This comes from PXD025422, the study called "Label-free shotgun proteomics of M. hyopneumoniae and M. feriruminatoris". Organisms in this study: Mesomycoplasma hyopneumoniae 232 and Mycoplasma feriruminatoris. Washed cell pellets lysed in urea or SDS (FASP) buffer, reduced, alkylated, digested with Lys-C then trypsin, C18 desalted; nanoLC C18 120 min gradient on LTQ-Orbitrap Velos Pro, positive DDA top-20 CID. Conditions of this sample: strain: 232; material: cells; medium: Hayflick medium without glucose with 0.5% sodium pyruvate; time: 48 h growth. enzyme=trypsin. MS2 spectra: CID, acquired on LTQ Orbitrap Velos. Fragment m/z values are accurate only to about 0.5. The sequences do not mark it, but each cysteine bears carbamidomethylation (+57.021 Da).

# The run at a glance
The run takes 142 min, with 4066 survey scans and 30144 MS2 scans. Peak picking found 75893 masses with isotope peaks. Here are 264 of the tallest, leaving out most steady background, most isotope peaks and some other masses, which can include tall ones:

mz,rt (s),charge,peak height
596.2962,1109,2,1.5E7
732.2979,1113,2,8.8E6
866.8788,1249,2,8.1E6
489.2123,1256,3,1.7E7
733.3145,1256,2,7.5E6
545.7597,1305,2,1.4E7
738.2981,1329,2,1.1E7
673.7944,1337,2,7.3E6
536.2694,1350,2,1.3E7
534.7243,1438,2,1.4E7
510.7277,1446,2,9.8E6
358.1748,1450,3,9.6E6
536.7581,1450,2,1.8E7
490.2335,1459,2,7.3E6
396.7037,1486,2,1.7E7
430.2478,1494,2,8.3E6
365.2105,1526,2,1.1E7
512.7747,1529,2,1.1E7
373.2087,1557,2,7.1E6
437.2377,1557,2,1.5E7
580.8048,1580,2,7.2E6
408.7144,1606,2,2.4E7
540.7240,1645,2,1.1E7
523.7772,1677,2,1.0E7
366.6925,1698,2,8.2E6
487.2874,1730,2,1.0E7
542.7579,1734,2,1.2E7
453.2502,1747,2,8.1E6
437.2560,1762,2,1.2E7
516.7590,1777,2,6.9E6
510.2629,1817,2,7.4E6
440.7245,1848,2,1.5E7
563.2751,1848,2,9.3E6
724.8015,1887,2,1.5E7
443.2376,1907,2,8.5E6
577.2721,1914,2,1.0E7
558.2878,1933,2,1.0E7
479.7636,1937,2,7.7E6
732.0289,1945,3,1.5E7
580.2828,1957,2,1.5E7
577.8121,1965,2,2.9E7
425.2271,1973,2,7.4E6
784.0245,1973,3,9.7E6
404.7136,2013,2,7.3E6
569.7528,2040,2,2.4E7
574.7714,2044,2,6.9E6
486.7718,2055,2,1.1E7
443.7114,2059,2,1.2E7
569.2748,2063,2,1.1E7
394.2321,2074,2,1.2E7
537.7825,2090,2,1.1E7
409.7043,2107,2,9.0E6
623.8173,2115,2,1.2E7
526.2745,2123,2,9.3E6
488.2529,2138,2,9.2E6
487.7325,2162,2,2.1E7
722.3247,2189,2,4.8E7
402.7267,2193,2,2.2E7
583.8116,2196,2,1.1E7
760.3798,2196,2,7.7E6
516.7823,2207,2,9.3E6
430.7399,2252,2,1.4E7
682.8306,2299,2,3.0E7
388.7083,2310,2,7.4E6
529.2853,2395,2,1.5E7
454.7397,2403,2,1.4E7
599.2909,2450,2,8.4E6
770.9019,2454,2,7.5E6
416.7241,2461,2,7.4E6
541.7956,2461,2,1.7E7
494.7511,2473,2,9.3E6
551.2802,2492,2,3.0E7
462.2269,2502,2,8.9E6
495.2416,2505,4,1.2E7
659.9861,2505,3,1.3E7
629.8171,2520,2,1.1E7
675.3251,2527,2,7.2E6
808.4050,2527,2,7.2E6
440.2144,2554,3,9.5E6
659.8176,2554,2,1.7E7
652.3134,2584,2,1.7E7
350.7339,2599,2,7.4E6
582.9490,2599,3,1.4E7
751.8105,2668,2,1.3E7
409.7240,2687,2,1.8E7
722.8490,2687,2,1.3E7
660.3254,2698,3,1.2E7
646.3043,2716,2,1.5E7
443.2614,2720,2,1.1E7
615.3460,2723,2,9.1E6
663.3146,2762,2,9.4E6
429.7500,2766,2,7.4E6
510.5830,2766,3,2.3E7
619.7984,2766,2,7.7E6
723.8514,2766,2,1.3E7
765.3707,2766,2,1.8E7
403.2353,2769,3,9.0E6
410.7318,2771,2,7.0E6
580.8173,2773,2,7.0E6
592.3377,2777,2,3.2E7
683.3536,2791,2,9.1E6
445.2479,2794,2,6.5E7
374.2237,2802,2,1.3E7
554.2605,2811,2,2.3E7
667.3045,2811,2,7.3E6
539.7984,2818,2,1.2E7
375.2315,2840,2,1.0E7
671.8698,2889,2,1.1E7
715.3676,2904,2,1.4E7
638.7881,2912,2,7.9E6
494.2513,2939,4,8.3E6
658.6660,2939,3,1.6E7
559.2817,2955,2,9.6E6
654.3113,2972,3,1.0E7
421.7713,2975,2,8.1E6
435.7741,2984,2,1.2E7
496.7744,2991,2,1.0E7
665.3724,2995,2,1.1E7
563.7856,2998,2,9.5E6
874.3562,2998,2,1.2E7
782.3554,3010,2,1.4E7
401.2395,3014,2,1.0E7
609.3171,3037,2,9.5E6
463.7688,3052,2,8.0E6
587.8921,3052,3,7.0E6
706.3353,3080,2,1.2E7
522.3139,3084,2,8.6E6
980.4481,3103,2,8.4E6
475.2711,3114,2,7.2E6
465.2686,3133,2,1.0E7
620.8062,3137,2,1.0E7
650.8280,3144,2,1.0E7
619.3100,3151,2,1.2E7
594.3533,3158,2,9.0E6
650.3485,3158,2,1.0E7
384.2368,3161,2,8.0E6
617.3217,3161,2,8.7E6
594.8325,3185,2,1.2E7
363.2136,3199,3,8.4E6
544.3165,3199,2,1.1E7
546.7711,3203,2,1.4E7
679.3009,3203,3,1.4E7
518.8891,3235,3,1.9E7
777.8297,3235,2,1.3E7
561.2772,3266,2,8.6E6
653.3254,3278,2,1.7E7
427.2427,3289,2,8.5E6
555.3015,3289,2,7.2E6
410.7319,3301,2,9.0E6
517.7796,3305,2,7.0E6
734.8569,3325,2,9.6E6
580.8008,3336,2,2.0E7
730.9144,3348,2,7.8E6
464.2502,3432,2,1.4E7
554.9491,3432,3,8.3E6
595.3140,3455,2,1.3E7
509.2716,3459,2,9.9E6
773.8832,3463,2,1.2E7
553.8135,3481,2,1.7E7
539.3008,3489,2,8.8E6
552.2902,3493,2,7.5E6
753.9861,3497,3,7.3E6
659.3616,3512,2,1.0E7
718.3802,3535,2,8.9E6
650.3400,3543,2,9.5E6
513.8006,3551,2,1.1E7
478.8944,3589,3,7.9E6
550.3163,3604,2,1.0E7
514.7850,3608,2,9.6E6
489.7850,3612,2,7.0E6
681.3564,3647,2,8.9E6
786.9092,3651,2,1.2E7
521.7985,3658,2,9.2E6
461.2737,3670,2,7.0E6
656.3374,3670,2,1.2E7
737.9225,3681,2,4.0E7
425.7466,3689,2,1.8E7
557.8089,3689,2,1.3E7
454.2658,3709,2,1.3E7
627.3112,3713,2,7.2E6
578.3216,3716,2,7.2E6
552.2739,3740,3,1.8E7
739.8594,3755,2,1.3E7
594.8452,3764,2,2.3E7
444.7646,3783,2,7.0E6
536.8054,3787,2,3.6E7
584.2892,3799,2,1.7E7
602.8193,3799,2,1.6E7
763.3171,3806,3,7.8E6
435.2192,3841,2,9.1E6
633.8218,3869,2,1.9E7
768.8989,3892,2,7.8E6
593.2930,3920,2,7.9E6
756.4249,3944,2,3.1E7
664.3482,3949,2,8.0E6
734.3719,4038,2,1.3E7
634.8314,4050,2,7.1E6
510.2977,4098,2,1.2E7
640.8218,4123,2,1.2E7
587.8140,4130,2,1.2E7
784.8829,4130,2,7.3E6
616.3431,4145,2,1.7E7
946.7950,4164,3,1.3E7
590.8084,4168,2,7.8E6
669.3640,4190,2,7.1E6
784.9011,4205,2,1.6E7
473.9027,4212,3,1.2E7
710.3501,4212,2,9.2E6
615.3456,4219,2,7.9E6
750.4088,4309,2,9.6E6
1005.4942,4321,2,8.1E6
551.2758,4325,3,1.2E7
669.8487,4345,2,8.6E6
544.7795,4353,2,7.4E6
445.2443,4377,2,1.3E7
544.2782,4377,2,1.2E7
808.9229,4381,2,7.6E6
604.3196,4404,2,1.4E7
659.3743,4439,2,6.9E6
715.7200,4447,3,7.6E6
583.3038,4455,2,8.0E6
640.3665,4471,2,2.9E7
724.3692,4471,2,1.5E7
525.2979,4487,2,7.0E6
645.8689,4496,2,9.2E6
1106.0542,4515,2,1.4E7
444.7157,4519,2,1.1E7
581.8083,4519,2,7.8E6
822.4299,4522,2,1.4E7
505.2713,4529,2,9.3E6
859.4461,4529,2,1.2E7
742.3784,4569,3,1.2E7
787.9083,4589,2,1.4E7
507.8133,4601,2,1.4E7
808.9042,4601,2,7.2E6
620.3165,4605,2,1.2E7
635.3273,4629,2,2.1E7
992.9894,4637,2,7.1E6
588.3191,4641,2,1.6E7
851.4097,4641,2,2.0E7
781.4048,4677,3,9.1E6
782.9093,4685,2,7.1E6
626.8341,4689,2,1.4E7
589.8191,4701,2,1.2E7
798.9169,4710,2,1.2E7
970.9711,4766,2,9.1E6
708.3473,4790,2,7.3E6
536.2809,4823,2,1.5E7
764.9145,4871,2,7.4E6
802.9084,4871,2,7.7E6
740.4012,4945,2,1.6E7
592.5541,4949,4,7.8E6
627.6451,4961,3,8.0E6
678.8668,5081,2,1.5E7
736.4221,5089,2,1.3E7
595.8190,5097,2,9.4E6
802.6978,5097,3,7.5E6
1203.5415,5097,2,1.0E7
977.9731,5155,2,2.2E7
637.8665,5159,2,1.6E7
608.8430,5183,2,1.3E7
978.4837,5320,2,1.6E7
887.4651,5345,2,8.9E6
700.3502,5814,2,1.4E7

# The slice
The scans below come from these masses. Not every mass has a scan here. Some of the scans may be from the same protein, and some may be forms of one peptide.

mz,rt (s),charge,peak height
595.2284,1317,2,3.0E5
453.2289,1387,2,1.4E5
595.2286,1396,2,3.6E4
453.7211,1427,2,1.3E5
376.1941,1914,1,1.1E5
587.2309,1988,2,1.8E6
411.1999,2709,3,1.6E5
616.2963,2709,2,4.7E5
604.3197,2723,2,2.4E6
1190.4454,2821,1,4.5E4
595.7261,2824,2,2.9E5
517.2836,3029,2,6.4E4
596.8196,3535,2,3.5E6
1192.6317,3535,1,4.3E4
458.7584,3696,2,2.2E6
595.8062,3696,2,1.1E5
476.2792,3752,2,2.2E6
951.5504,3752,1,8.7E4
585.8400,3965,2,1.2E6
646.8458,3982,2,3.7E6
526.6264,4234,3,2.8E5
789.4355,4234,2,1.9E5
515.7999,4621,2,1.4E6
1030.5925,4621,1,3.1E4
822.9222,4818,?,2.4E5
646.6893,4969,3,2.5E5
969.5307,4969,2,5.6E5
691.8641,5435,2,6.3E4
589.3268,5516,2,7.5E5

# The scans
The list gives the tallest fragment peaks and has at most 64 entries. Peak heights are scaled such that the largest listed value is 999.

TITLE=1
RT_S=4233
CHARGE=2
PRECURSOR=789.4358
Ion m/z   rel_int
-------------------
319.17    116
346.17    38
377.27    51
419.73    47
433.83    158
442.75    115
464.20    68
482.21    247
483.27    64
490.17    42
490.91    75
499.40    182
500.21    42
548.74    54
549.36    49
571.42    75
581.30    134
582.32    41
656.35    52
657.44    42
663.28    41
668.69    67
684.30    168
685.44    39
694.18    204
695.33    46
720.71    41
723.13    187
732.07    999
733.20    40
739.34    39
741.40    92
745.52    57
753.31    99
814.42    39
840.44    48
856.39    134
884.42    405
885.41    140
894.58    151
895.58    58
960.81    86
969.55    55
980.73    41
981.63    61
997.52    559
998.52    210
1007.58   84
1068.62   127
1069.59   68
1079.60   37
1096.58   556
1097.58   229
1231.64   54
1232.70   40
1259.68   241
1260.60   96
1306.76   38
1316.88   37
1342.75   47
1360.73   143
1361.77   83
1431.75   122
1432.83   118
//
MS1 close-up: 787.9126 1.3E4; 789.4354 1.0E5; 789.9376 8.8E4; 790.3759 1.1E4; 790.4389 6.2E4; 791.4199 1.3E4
Peptide call: DRNNAITVLVYTAK [near certain]
From: Small ribosomal subunit protein uS3 (rpsC, Q601K8, Mesomycoplasma hyopneumoniae)
Identified fragments: y3 (319.17); y5 (581.30); y8 (894.58); y9 (1007.58); y12 (1306.76); y13^2 (732.07); b4 (500.21); b6 (684.30); b8 (884.42); b8^2 (442.75); b9 (997.52); b9^2 (499.40); b10 (1096.58); b11 (1259.68); b12 (1360.73); b13 (1431.75); y4-18 (464.20); y13-18^2 (723.13); b10-17 (1079.60); b12-18 (1342.75); a6 (656.35); a9 (969.55); a10 (1068.62); a11 (1231.64); y4 or b4-18 (482.21); y5 13C (582.32); b6 13C (685.44); b8 13C (885.41); y8 13C (895.58); b9 13C (998.52); b10 13C (1097.58); b11 13C (1260.60); b12 13C (1361.77); b13 13C (1432.83)

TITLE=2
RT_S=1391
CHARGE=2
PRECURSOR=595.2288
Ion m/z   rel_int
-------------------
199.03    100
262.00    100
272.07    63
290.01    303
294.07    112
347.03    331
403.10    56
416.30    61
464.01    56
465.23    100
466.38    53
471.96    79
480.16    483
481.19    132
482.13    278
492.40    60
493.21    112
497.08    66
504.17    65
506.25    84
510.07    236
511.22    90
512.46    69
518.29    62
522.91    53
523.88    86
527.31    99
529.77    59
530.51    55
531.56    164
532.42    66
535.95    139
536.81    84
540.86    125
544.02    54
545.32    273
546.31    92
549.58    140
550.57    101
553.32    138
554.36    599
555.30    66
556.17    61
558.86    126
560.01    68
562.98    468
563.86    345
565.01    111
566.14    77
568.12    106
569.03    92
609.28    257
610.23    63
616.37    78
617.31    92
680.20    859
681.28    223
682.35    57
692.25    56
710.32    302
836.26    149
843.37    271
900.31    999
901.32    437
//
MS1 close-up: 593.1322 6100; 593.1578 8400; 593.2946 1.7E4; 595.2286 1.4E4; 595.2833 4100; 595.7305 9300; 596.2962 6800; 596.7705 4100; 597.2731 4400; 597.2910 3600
Peptide call: CEGYAEGEM(+15.99)K [near certain]
From: Small ribosomal subunit protein uS3 (rpsC, Q601K8, Mesomycoplasma hyopneumoniae)
Identified fragments: y2 (294.07); y4 (480.16); y5 (609.28); y6 (680.20); y7 (843.37); y8 (900.31); b2 (290.01); b3 (347.03); b4 (510.07); b6 (710.32); b2-18 (272.07); b6-18 (692.25); a2 (262.00); a4 (482.13); y4 13C (481.19); b4 13C (511.22); y5 13C (610.23); y6 13C (681.28); y8 13C (901.32)

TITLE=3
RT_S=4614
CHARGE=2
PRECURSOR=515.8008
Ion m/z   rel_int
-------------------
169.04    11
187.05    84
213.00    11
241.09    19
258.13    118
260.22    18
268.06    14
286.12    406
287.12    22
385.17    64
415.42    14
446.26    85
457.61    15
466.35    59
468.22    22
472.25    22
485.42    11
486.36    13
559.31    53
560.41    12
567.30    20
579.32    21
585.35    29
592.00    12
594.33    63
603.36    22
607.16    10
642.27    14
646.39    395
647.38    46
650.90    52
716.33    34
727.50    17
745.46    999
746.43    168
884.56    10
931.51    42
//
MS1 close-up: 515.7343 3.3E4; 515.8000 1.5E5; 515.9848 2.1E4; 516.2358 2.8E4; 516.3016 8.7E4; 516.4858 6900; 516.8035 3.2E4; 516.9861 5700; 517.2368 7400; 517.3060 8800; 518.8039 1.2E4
Peptide call: VWVSLGEIK [near certain]
From: Small ribosomal subunit protein uS3 (rpsC, Q601K8, Mesomycoplasma hyopneumoniae)
Identified fragments: y2 (260.22); y4 (446.26); y5 (559.31); y6 (646.39); y7 (745.46); y8 (931.51); y8^2 (466.35); b2 (286.12); b3 (385.17); b4 (472.25); b5 (585.35); b5-18 (567.30); a2 (258.13); y5 13C (560.41); y6 13C (647.38); y7 13C (746.43)

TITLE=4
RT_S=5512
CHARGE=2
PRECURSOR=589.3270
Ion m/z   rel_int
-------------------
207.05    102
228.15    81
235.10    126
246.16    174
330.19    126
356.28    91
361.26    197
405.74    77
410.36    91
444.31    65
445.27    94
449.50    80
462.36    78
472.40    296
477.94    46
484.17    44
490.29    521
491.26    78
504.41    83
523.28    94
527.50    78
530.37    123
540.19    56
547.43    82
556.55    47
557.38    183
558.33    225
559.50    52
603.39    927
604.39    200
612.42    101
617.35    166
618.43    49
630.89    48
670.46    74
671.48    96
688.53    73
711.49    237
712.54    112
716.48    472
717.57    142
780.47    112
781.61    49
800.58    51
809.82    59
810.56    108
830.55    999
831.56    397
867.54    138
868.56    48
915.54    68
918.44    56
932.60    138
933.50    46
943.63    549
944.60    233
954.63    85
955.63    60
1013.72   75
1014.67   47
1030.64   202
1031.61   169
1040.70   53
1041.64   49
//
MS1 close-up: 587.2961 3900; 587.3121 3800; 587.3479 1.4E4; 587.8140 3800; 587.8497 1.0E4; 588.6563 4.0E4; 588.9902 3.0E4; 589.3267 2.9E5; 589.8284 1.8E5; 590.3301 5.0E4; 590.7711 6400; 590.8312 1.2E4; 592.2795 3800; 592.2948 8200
Peptide call: FSINLLEDVK [near certain]
From: Small ribosomal subunit protein uS3 (rpsC, Q601K8, Mesomycoplasma hyopneumoniae)
Identified fragments: y2 (246.16); y3 (361.26); y4 (490.29); y5 (603.39); y6 (716.48); y7 (830.55); y8 (943.63); y9 (1030.64); b2 (235.10); b4 (462.36); b6 (688.53); b8 (932.60); b9 (1031.61); y2-18 (228.15); b3-18 (330.19); b4-18 (444.31); b4-17 (445.27); b5-18 (557.38); b5-17 (558.33); b6-18 (670.46); b6-17 (671.48); b7-17 (800.58); b8-17 (915.54); a2 (207.05); a5 (547.43); y4 13C (491.26); b5-17 13C (559.50); y5 13C (604.39); y6 13C (717.57); y7 13C (831.56); b8 13C (933.50); y8 13C (944.60)

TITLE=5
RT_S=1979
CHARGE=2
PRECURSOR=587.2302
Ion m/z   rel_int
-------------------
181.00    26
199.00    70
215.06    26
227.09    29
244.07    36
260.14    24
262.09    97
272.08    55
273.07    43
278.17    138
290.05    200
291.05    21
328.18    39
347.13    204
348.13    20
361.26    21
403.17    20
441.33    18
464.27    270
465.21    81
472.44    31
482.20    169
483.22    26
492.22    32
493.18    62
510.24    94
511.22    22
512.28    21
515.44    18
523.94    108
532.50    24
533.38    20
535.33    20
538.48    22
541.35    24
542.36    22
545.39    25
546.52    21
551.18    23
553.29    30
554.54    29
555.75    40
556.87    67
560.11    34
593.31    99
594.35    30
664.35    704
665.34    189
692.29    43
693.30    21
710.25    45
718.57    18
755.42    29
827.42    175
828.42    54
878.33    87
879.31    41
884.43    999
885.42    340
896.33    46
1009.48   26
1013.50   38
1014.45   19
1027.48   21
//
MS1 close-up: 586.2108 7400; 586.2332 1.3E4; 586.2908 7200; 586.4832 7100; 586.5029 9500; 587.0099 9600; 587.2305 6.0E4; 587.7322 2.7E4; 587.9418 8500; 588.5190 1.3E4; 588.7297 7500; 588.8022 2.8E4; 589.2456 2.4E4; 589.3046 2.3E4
Relative to scan 2, this peptide measures about 16.00 Da lighter. Recurring here: that scan's b2, b3, b4 and b6. Shifted by that mass: that scan's y2 to 278.17, y4 to 464.27, y5 to 593.31, y6 to 664.35, y7 to 827.42.
Peptide call: CEGYAEGEMK [near certain]
From: Small ribosomal subunit protein uS3 (rpsC, Q601K8, Mesomycoplasma hyopneumoniae)
Identified fragments: y2 (278.17); y4 (464.27); y5 (593.31); y6 (664.35); y7 (827.42); y8 (884.43); y9 (1013.50); b2 (290.05); b3 (347.13); b4 (510.24); b6 (710.25); b8 (896.33); b9 (1027.48); y2-18 (260.14); b2-18 (272.08); b4-18 (492.22); b6-18 (692.29); b8-18 (878.33); a2 (262.09); a4 (482.20); a5 (553.29); y4 13C (465.21); b4 13C (511.22); y5 13C (594.35); y6 13C (665.34); b6-18 13C (693.30); y7 13C (828.42); b8-18 13C (879.31); y8 13C (885.42); y9 13C (1014.45)

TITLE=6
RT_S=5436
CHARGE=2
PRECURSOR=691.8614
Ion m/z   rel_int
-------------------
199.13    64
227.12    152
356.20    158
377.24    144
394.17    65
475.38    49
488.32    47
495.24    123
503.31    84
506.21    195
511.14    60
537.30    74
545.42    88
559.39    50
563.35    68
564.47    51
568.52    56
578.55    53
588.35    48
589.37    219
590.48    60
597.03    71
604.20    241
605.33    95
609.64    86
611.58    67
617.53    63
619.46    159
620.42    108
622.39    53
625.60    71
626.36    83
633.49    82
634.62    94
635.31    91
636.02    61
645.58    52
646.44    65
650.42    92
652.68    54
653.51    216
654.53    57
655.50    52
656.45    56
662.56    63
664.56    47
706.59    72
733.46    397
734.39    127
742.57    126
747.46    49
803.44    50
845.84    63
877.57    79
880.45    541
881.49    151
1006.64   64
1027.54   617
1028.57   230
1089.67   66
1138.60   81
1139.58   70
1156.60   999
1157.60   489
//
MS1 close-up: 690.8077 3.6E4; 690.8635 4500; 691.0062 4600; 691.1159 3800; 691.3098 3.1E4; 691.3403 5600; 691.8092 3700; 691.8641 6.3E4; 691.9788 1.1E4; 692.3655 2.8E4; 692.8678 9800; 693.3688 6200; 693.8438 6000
Peptide call: IIEFFNLETEK [near certain]
From: Choline kinase (mhp596, Q5ZZW1, Mesomycoplasma hyopneumoniae)
Identified fragments: y3 (377.24); y4 (506.21); y5 (619.46); y6 (733.46); y7 (880.45); y8 (1027.54); y9 (1156.60); y10^2 (635.31); b2 (227.12); b3 (356.20); b4 (503.31); b5 (650.42); b7 (877.57); b8 (1006.64); y4-18 (488.32); y9-18 (1138.60); y10-18^2 (626.36); b6-17 (747.46); b9-18 (1089.67); a2 (199.13); a4 (475.38); a5 (622.39); y6 13C (734.39); y7 13C (881.49); y8 13C (1028.57); y9 13C (1157.60)

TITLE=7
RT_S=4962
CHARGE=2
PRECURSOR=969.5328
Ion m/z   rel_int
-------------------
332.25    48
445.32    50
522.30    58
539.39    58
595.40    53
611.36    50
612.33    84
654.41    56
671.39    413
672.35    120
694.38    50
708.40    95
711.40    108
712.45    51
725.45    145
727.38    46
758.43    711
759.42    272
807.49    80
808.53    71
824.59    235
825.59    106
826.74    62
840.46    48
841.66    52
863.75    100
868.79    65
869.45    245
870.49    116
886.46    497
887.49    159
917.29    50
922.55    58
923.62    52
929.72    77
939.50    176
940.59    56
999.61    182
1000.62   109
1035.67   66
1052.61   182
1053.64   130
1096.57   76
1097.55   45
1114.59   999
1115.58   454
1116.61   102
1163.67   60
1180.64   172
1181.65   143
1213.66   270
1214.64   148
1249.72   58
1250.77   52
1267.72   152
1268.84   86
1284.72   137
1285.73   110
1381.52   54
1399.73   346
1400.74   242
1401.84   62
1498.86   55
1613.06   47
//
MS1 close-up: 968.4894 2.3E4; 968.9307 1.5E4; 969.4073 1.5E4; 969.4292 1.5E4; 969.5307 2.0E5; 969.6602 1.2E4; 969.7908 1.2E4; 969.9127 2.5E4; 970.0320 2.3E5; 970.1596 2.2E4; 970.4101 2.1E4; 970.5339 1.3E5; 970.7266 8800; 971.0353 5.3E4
Peptide call: IVINVDAVDIQSPELNAK [near certain]
From: Small ribosomal subunit protein uS3 (rpsC, Q601K8, Mesomycoplasma hyopneumoniae)
Identified fragments: y3 (332.25); y4 (445.32); y6 (671.39); y7 (758.43); y8 (886.46); y9 (999.61); y10 (1114.59); y11 (1213.66); y12 (1284.72); y13 (1399.73); y14 (1498.86); y16^2 (863.75); b5 (539.39); b7 (725.45); b8 (824.59); b9 (939.50); b10 (1052.61); b11 (1180.64); b12 (1267.72); y8-17 (869.45); y10-18 (1096.57); b5-17 (522.30); b7-17 (708.40); b8-17 (807.49); b9-17 (922.55); b10-17 (1035.67); b11-17 (1163.67); b12-18 (1249.72); y6 13C (672.35); y7 13C (759.42); b8 13C (825.59); y8-17 13C (870.49); y8 13C (887.49); b9 13C (940.59); y9 13C (1000.62); b10 13C (1053.64); y10 13C (1115.58); b11 13C (1181.65); y11 13C (1214.64); b12 13C (1268.84); y12 13C (1285.73); y13 13C (1400.74)

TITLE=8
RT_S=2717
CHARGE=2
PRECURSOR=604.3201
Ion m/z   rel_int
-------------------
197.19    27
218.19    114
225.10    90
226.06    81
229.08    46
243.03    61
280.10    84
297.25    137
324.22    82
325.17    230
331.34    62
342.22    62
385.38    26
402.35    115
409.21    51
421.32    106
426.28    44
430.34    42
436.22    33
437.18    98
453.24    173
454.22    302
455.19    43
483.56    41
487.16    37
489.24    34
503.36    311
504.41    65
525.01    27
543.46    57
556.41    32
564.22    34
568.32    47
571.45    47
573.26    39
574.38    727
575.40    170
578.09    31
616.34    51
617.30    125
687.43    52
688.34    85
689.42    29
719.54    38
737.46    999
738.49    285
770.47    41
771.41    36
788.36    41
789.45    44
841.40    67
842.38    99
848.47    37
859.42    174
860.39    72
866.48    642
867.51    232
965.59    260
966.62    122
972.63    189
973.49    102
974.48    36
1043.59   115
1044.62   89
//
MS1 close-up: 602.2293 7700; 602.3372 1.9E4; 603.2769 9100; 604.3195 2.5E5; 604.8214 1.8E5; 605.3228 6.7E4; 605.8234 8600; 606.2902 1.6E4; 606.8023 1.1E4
Peptide call: QNVEYATAIAK [near certain]
From: Small ribosomal subunit protein uS3 (rpsC, Q601K8, Mesomycoplasma hyopneumoniae)
Identified fragments: y2 (218.19); y3 (331.34); y4 (402.35); y5 (503.36); y6 (574.38); y7 (737.46); y8 (866.48); y9 (965.59); b3 (342.22); y6-18 (556.41); y7-18 (719.54); y8-18 (848.47); b2-18 (225.10); b3-18 (324.22); b3-17 (325.17); b4-18 (453.24); b4-17 (454.22); b5-18 (616.34); b5-17 (617.30); b6-18 (687.43); b6-17 (688.34); b7-18 (788.36); b7-17 (789.45); b8-18 (859.42); b10-18 (1043.59); b4-17 13C (455.19); y5 13C (504.41); y6 13C (575.40); b6-17 13C (689.42); y7 13C (738.49); y8 13C (867.51); y9 13C (966.62); b10-18 13C (1044.62)

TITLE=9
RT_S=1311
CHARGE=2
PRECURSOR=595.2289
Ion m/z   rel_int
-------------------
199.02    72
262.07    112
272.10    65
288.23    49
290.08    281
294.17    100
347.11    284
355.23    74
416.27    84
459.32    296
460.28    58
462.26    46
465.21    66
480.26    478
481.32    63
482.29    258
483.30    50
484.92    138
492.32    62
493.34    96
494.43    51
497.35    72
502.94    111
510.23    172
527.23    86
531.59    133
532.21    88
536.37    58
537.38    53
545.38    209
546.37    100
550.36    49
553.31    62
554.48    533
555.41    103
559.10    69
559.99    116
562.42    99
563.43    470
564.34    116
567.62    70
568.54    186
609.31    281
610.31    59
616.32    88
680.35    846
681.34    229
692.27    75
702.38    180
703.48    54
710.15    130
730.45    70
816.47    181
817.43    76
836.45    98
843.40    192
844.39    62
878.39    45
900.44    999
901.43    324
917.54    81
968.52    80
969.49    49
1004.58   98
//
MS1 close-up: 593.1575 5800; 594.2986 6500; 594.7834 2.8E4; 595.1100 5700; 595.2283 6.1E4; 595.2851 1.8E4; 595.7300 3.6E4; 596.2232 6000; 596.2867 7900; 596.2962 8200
The same precursor as scan 2. Shared peaks include scan 2's b4, b6, y2, y4, y5, y6, y7 and y8.
Peptide call: CEGYAEGEM(+15.99)K [near certain]
From: Small ribosomal subunit protein uS3 (rpsC, Q601K8, Mesomycoplasma hyopneumoniae)
Identified fragments: y2 (294.17); y4 (480.26); y5 (609.31); y6 (680.35); y7 (843.40); y8 (900.44); b2 (290.08); b3 (347.11); b4 (510.23); b6 (710.15); y4-18 (462.26); b2-18 (272.10); b4-18 (492.32); b6-18 (692.27); b8-18 (878.39); a2 (262.07); a4 (482.29); a5 (553.31); y4 13C (481.32); y5 13C (610.31); y6 13C (681.34); y7 13C (844.39); y8 13C (901.43)

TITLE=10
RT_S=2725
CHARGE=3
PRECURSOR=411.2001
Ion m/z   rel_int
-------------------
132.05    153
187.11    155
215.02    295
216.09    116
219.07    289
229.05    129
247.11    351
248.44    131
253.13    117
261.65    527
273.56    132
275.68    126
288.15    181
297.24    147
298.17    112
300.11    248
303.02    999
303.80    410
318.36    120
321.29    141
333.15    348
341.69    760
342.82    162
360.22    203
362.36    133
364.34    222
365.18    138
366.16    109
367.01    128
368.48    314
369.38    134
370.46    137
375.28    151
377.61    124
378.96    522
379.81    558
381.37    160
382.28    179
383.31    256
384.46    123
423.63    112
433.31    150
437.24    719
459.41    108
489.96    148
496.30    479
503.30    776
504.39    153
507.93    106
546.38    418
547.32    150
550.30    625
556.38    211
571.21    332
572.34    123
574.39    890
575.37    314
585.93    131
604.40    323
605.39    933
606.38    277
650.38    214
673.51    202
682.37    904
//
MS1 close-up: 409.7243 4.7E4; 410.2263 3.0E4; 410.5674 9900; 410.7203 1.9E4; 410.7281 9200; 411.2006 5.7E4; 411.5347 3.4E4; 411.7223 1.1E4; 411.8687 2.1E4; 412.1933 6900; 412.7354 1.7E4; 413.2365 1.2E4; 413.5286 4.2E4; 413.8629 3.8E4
Peptide call: NHNAIWYADK [near certain]
From: Small ribosomal subunit protein uS3 (rpsC, Q601K8, Mesomycoplasma hyopneumoniae)
Identified fragments: y3 (333.15); y4 (496.30); y5 (682.37); y5^2 (341.69); b4 (437.24); b5 (550.30); b5^2 (275.68)

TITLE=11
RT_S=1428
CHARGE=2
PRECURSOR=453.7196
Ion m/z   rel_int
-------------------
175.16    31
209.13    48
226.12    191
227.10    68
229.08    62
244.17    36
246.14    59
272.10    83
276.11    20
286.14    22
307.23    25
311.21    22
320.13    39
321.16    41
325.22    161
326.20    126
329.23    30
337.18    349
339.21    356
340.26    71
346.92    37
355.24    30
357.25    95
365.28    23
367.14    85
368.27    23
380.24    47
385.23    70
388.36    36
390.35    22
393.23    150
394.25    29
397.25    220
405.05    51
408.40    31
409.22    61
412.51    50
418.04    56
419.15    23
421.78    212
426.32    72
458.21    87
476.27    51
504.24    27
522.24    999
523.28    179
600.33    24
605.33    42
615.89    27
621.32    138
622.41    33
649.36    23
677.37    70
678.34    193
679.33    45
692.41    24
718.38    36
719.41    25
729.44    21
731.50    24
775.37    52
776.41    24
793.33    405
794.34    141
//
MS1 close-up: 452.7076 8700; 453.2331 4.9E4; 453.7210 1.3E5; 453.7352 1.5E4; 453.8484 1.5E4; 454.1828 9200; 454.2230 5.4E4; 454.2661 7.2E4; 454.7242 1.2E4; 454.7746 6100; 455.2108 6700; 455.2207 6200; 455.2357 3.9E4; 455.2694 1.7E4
Peptide call: LN(+0.98)GVEM(+15.99)AR [near certain]
From: Small ribosomal subunit protein uS3 (rpsC, Q601K8, Mesomycoplasma hyopneumoniae)
Identified fragments: y1 (175.16); y2 (246.14); y3 (393.23); y4 (522.24); y5 (621.32); y6 (678.34); y7 (793.33); y7^2 (397.25); b3 (286.14); b4 (385.23); y4-18 (504.24); y7-18 (775.37); b4-18 (367.14); a4 (357.25); y3 13C (394.25); y4 13C (523.28); y5 13C (622.41); y6 13C (679.33); y7 13C (794.34)

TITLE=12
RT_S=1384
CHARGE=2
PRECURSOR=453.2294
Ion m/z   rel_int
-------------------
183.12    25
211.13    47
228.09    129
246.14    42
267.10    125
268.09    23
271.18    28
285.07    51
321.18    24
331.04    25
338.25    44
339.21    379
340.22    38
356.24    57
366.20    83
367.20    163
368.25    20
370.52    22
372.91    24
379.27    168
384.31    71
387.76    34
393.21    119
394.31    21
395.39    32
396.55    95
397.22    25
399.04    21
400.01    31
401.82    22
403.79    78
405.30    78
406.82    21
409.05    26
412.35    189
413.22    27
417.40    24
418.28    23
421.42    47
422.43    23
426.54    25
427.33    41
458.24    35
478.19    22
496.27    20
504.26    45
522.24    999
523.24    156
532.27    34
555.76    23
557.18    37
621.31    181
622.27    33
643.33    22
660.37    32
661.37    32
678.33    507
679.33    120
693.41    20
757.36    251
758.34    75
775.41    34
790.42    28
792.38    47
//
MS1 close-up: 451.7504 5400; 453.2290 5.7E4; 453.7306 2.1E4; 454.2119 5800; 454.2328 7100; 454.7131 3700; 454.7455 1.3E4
Relative to scan 11, this peptide measures about 0.98 Da lighter. Shared peaks include that scan's y2, y3, y4, y5 and y6.
Peptide call: LNGVEM(+15.99)AR [near certain]
From: Small ribosomal subunit protein uS3 (rpsC, Q601K8, Mesomycoplasma hyopneumoniae)
Identified fragments: y2 (246.14); y3 (393.21); y4 (522.24); y5 (621.31); y6 (678.33); y7 (792.38); y7^2 (396.55); b2 (228.09); b3 (285.07); b4 (384.31); y4-18 (504.26); b2-17 (211.13); b3-18 (267.10); b4-18 (366.20); b4-17 (367.20); b5-17 (496.27); b6-17 (643.33); a4 (356.24); b4-17 13C (368.25); y3 13C (394.31); y4 13C (523.24); y5 13C (622.27); y6 13C (679.33)

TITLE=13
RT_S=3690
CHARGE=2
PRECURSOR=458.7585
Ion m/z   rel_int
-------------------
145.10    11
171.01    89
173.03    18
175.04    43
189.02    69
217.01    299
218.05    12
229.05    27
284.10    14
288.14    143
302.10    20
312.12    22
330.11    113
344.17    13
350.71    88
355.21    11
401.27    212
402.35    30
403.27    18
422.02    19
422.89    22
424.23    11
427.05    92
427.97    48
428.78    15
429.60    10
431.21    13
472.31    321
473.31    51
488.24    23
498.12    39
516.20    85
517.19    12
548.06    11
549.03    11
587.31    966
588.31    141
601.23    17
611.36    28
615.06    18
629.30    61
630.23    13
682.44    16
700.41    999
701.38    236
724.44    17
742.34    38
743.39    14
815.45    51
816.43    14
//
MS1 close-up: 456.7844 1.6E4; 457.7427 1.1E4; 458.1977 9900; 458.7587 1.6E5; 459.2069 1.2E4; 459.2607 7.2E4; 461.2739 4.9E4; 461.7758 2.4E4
Peptide call: TDIDAIIR [near certain]
From: Small ribosomal subunit protein uS3 (rpsC, Q601K8, Mesomycoplasma hyopneumoniae)
Identified fragments: y1 (175.04); y2 (288.14); y3 (401.27); y4 (472.31); y5 (587.31); y6 (700.41); y6^2 (350.71); y7 (815.45); b2 (217.01); b3 (330.11); b5 (516.20); b6 (629.30); b7 (742.34); b3-18 (312.12); b4-18 (427.05); b5-18 (498.12); b6-18 (611.36); a2 (189.02); a3 (302.10); a5 (488.24); y3 13C (402.35); y4 13C (473.31); b5 13C (517.19); y5 13C (588.31); b6 13C (630.23); y6 13C (701.38); b7 13C (743.39); y7 13C (816.43)

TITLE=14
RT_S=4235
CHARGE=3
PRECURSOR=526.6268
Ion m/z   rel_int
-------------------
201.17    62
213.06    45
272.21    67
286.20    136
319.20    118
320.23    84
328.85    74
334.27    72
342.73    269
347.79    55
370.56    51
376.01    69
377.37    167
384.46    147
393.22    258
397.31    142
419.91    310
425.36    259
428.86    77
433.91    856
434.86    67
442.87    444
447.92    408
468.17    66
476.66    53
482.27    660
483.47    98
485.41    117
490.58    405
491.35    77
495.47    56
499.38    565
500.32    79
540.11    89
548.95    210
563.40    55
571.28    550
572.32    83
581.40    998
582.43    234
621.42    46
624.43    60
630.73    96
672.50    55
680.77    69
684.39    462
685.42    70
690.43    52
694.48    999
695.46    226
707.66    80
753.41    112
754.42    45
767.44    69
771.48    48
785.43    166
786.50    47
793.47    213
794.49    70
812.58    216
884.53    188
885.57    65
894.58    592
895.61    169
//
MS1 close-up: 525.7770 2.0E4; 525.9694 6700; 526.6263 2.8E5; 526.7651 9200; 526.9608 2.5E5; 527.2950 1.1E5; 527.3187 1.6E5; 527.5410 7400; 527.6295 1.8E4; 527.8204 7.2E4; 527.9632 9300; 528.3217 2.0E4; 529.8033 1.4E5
The same neutral mass as scan 1, in a different charge state and at about the same time. Shared peaks include scan 1's b6, b8, b8^2, b9^2, y3, y5 and y8.
Peptide call: DRNNAITVLVYTAK [near certain]
From: Small ribosomal subunit protein uS3 (rpsC, Q601K8, Mesomycoplasma hyopneumoniae)
Identified fragments: y3 (319.20); y4 (482.27); y5 (581.40); y6 (694.48); y6^2 (347.79); y7 (793.47); y7^2 (397.31); y8 (894.58); y8^2 (447.92); b2 (272.21); b5 (571.28); b5^2 (286.20); b6 (684.39); b6^2 (342.73); b7 (785.43); b7^2 (393.22); b8 (884.53); b8^2 (442.87); b9^2 (499.38); b10^2 (548.95); b11^2 (630.73); y2-17 (201.17); y5-18 (563.40); b7-18 (767.44); b7-18^2 (384.46); b8-18^2 (433.91); b11-18^2 (621.42); b13-18^2 (707.66); y10^2 or b10-18^2 (540.11); y4 13C (483.47); b5 13C (572.32); y5 13C (582.43); b6 13C (685.42); y6 13C (695.46); b7 13C (786.50); y7 13C (794.49); b8 13C (885.57); y8 13C (895.61)

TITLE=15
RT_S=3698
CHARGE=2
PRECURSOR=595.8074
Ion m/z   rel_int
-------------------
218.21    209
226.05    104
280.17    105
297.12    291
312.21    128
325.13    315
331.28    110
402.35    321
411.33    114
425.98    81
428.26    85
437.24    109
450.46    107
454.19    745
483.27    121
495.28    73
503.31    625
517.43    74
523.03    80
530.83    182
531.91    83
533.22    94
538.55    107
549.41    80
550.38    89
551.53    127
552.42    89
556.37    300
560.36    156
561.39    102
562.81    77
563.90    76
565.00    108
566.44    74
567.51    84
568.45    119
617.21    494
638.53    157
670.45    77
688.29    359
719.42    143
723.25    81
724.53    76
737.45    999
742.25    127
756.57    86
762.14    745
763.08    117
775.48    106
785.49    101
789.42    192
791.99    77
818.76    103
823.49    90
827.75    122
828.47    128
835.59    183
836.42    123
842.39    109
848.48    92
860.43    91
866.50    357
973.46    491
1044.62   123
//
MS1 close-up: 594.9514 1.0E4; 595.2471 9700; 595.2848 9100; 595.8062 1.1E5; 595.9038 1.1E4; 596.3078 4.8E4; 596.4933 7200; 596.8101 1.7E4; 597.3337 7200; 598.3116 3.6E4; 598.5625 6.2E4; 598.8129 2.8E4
Compared with scan 8, the neutral mass is about 17.03 Da lighter. Shared peaks include scan 8's y2, y3, y4, y5, y7 and y8. Moved by the same mass: that scan's b3 to 325.13.
Peptide call: (-17.03)-QNVEYATAIAK [near certain]
From: Small ribosomal subunit protein uS3 (rpsC, Q601K8, Mesomycoplasma hyopneumoniae)
Identified fragments: y2 (218.21); y3 (331.28); y4 (402.35); y5 (503.31); y7 (737.45); y8 (866.50); y9^2 (483.27); b2 (226.05); b3 (325.13); b4 (454.19); b5 (617.21); b6 (688.29); b7 (789.42); b8 (860.43); b9 (973.46); b10 (1044.62); y7-18 (719.42); y8-18 (848.48); b4-17 (437.24); b6-18 (670.45); b8-18 (842.39); a3 (297.12)

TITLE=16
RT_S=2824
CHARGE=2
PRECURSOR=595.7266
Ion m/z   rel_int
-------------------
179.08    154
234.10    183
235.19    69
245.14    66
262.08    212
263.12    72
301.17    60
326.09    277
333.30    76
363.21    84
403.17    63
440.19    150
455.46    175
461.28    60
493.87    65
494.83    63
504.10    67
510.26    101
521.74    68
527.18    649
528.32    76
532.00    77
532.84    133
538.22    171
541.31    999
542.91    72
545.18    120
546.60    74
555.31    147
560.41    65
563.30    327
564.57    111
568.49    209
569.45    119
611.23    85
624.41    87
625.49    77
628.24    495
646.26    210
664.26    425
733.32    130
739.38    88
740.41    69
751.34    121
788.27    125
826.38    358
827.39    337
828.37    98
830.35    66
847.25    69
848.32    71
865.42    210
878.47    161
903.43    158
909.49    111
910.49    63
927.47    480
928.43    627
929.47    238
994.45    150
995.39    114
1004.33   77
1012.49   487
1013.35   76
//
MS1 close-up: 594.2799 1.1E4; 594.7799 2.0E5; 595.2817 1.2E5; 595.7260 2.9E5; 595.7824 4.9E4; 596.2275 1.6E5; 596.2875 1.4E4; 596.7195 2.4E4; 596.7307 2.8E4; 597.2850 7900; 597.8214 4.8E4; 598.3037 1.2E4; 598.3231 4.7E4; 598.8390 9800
Peptide call: SVTDCTSNFC [near certain]
Identified fragments: y1 (179.08); y2 (326.09); y3 (440.19); y4 (527.18); y5 (628.24); y6 (788.27); y7 (903.43); y8 (1004.33); b4 (403.17); b5 (563.30); b6 (664.26); b7 (751.34); b8 (865.42); b9 (1012.49); y4-17 (510.26); y5-17 (611.23); b5-18 (545.18); b6-18 (646.26); b7-18 (733.32); b8-17 (848.32); b9-18 (994.45); y4 13C (528.32); b9 13C (1013.35)

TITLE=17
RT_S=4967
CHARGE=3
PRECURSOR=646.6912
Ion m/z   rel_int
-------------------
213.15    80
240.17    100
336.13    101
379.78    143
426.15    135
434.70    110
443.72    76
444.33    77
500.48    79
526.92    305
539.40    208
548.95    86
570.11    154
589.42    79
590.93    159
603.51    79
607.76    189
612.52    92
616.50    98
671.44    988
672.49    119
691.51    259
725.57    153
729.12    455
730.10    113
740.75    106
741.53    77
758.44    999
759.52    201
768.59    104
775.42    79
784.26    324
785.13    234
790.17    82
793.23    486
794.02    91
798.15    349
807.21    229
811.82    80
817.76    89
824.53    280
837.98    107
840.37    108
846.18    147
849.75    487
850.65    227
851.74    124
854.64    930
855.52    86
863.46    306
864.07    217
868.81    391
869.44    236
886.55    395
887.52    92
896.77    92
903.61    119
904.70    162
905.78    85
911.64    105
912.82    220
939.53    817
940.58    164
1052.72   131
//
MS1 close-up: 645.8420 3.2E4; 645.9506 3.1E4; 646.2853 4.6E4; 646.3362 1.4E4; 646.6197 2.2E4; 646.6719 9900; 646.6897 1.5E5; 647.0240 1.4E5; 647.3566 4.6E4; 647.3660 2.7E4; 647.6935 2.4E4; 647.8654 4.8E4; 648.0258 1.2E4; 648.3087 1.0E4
The same neutral mass as scan 7, at another charge and at about the same time. The peaks in common include scan 7's b7, b8, b9, b10, y6, y7, y8 and y16^2.
Peptide call: IVINVDAVDIQSPELNAK [near certain]
From: Small ribosomal subunit protein uS3 (rpsC, Q601K8, Mesomycoplasma hyopneumoniae)
Identified fragments: y6 (671.44); y7 (758.44); y7^2 (379.78); y8 (886.55); y8^2 (443.72); y9^2 (500.48); y15^2 (807.21); y16^2 (863.46); b2 (213.15); b5 (539.40); b7 (725.57); b8 (824.53); b9 (939.53); b10 (1052.72); b10^2 (526.92); b11^2 (590.93); b17^2 (896.77); y8-17 (869.44); y10-18^2 (548.95); y13-18^2 (691.51); y16-18^2 (854.64); y6 13C (672.49); y7 13C (759.52); y8 13C (887.52); b9 13C (940.58)

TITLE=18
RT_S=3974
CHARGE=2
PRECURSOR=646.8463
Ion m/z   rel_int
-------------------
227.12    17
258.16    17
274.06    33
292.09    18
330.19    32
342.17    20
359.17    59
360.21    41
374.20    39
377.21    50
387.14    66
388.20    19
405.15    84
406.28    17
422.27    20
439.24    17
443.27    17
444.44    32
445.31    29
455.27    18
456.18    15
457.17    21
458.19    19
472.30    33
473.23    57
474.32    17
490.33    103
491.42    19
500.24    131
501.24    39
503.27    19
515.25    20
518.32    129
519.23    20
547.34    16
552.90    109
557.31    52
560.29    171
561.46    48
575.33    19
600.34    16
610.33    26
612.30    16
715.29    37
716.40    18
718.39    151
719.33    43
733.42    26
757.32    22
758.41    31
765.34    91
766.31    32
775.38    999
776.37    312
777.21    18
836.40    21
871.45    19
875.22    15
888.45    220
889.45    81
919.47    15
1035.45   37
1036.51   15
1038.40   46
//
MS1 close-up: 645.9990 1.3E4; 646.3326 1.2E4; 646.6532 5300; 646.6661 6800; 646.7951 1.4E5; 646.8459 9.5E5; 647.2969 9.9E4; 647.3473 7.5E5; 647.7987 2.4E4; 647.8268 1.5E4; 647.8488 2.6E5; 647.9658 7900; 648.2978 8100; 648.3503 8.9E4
Peptide call: LGSFLGASGENLK [near certain]
From: Small ribosomal subunit protein uS3 (rpsC, Q601K8, Mesomycoplasma hyopneumoniae)
Identified fragments: y3 (374.20); y4 (503.27); y5 (560.29); y7 (718.39); y8 (775.38); y9 (888.45); y10 (1035.45); b4 (405.15); b5 (518.32); b6 (575.33); b8 (733.42); b10 (919.47); y8-18 (757.32); y8-17 (758.41); y11-18^2 (552.90); b4-18 (387.14); b5-18 (500.24); b6-18 (557.31); b8-18 (715.29); a4 (377.21); a5 (490.33); b4-18 13C (388.20); b4 13C (406.28); b5 13C (519.23); y5 13C (561.46); b8-18 13C (716.40); y7 13C (719.33); y8 13C (776.37); y9 13C (889.45); y10 13C (1036.51)

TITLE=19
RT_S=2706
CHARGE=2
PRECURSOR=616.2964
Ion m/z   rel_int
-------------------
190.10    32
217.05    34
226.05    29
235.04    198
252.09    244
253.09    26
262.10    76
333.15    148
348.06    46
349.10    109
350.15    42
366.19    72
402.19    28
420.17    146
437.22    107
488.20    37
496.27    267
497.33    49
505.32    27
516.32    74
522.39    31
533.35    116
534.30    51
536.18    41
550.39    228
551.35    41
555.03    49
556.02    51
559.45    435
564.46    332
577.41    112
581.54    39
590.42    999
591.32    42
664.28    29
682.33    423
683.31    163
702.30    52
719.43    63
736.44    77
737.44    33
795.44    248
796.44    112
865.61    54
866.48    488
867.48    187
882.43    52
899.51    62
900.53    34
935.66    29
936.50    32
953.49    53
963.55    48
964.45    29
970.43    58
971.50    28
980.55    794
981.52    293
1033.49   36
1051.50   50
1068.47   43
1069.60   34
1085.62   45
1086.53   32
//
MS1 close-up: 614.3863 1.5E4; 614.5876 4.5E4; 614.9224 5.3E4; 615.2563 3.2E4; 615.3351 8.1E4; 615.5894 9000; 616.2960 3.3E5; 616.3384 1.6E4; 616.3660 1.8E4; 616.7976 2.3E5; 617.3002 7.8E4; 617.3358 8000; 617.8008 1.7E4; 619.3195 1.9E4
Same neutral mass as scan 10, in a different charge state and at about the same time. Recurring here: scan 10's b4, b5, y3, y4 and y5.
Peptide call: NHNAIWYADK [near certain]
From: Small ribosomal subunit protein uS3 (rpsC, Q601K8, Mesomycoplasma hyopneumoniae)
Identified fragments: y2 (262.10); y3 (333.15); y4 (496.27); y5 (682.33); y6 (795.44); y7 (866.48); y8 (980.55); y9^2 (559.45); b2 (252.09); b3 (366.19); b4 (437.22); b5 (550.39); b6 (736.44); b7 (899.51); b8 (970.43); b9 (1085.62); y5-18 (664.28); y8-17 (963.55); b2-17 (235.04); b3-17 (349.10); b4-17 (420.17); b5-17 (533.35); b6-17 (719.43); b7-17 (882.43); b8-17 (953.49); b9-17 (1068.47); y4 13C (497.33); b5-17 13C (534.30); b5 13C (551.35); y5 13C (683.31); b6 13C (737.44); y6 13C (796.44); y7 13C (867.48); b7 13C (900.53); y8-17 13C (964.45); b8 13C (971.50); y8 13C (981.52); b9-17 13C (1069.60); b9 13C (1086.53)

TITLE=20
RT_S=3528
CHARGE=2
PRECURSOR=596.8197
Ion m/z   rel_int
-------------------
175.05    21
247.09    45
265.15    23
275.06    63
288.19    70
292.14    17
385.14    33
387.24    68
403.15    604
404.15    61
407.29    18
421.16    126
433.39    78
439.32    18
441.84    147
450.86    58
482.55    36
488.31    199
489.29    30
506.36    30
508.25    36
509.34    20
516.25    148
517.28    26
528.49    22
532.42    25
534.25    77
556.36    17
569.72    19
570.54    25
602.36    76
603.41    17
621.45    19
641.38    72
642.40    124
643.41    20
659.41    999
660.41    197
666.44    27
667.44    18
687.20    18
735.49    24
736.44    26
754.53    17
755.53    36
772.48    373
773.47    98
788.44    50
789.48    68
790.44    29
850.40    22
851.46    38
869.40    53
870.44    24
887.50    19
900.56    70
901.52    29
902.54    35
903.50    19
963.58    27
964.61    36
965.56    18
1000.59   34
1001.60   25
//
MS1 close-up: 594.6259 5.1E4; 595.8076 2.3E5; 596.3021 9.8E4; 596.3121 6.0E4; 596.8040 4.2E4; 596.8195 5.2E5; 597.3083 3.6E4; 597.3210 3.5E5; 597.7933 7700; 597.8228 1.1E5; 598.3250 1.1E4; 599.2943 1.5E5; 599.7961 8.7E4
Peptide call: EYQIGNTVIR [near certain]
From: Small ribosomal subunit protein uS3 (rpsC, Q601K8, Mesomycoplasma hyopneumoniae)
Identified fragments: y1 (175.05); y2 (288.19); y3 (387.24); y4 (488.31); y5 (602.36); y6 (659.41); y7 (772.48); y8 (900.56); y8^2 (450.86); y9^2 (532.42); b3 (421.16); b4 (534.25); y6-18 (641.38); y6-17 (642.40); y7-17 (755.53); y8-18^2 (441.84); b2-18 (275.06); b3-18 (403.15); b4-18 (516.25); b7-18 (788.44); b9-18 (1000.59); a2 (265.15); y4 13C (489.29); y5 13C (603.41); y6-17 13C (643.41); y6 13C (660.41); y7 13C (773.47); y8 13C (901.52)

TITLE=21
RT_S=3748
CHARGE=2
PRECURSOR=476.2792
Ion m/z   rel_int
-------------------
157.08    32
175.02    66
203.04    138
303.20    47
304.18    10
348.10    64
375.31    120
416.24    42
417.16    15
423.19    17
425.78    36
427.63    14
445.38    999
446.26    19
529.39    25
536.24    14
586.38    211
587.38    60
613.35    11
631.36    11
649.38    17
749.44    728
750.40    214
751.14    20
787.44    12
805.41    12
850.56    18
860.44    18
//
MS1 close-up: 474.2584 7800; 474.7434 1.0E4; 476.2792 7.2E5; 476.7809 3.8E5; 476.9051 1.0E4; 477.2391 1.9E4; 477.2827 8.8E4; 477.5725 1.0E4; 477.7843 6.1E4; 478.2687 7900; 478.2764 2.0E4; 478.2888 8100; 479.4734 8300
Peptide call: TTYGILGVK [near certain]
From: Small ribosomal subunit protein uS3 (rpsC, Q601K8, Mesomycoplasma hyopneumoniae)
Identified fragments: y3 (303.20); y4 (416.24); y5 (529.39); y6 (586.38); y7 (749.44); y7^2 (375.31); y8^2 (425.78); b2 (203.04); b4 (423.19); b5 (536.24); b6 (649.38); b8 (805.41); b3-18 (348.10); b6-18 (631.36); b8-18 (787.44); a2 (175.02); y4 13C (417.16); y6 13C (587.38); y7 13C (750.40)

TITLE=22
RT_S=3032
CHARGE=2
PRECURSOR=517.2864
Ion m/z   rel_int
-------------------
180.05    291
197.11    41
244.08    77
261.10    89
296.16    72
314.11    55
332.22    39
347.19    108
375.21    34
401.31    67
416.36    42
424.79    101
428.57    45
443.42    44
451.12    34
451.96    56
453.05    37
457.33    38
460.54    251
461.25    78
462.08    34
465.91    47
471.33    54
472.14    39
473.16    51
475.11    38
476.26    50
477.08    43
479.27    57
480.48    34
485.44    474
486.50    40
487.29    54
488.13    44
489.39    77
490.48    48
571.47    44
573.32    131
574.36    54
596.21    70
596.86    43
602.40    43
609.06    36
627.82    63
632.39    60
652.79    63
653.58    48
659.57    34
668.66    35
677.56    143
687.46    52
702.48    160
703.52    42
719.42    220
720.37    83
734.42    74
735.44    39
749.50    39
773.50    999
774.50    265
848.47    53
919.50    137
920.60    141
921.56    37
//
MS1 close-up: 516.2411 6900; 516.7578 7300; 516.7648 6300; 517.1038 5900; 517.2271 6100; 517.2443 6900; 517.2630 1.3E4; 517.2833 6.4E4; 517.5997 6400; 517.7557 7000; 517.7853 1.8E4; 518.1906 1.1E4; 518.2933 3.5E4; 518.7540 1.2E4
Peptide call: LM(+15.99)AELIAEK [very likely]
From: Small ribosomal subunit protein uS3 (rpsC, Q601K8, Mesomycoplasma hyopneumoniae)
Identified fragments: y3 (347.19); y4 (460.54); y5 (573.32); y6 (702.48); y7 (773.50); y8 (920.60); b2 (261.10); b3 (332.22); b4 (461.25); b6 (687.46); b3-18 (314.11); y6 13C (703.52); y7 13C (774.50); y8 13C (921.56)

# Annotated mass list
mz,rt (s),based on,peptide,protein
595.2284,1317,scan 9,CEGYAEGEM(+15.99)K,rpsC
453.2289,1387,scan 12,LNGVEM(+15.99)AR,rpsC
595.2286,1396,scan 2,CEGYAEGEM(+15.99)K,rpsC
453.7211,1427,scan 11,LN(+0.98)GVEM(+15.99)AR,rpsC
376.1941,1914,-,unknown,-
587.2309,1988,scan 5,CEGYAEGEMK,rpsC
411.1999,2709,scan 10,NHNAIWYADK,rpsC
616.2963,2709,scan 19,NHNAIWYADK,rpsC
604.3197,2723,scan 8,QNVEYATAIAK,rpsC
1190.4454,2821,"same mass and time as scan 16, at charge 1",SVTDCTSNFC,-
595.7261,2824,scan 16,SVTDCTSNFC,-
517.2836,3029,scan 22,LM(+15.99)AELIAEK,rpsC
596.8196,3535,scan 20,EYQIGNTVIR,rpsC
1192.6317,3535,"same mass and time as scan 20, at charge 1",EYQIGNTVIR,rpsC
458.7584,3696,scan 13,TDIDAIIR,rpsC
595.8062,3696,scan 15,(-17.03)-QNVEYATAIAK,rpsC
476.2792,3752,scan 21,TTYGILGVK,rpsC
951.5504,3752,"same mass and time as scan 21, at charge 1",TTYGILGVK,rpsC
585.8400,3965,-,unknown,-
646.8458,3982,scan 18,LGSFLGASGENLK,rpsC
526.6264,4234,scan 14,DRNNAITVLVYTAK,rpsC
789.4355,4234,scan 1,DRNNAITVLVYTAK,rpsC
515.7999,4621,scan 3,VWVSLGEIK,rpsC
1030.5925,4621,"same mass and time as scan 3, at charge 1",VWVSLGEIK,rpsC
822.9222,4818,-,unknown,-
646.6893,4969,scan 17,IVINVDAVDIQSPELNAK,rpsC
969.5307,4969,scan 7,IVINVDAVDIQSPELNAK,rpsC
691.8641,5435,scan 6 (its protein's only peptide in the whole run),IIEFFNLETEK,mhp596 (rests on one peptide)
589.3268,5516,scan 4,FSINLLEDVK,rpsC

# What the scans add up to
- Scans 1, 2, 3, 4, 5, 7, 8, 9, 10, 11, 12, 13, 14, 15, 17, 18, 19, 20, 21 and 22: 13 peptides of Small ribosomal subunit protein uS3 (rpsC, Q601K8, Mesomycoplasma hyopneumoniae). These scans cover residues 17-26, 29-38, 49-58, 60-86, 101-127, 161-178, 184-212 and 215-222 of its 227 residues.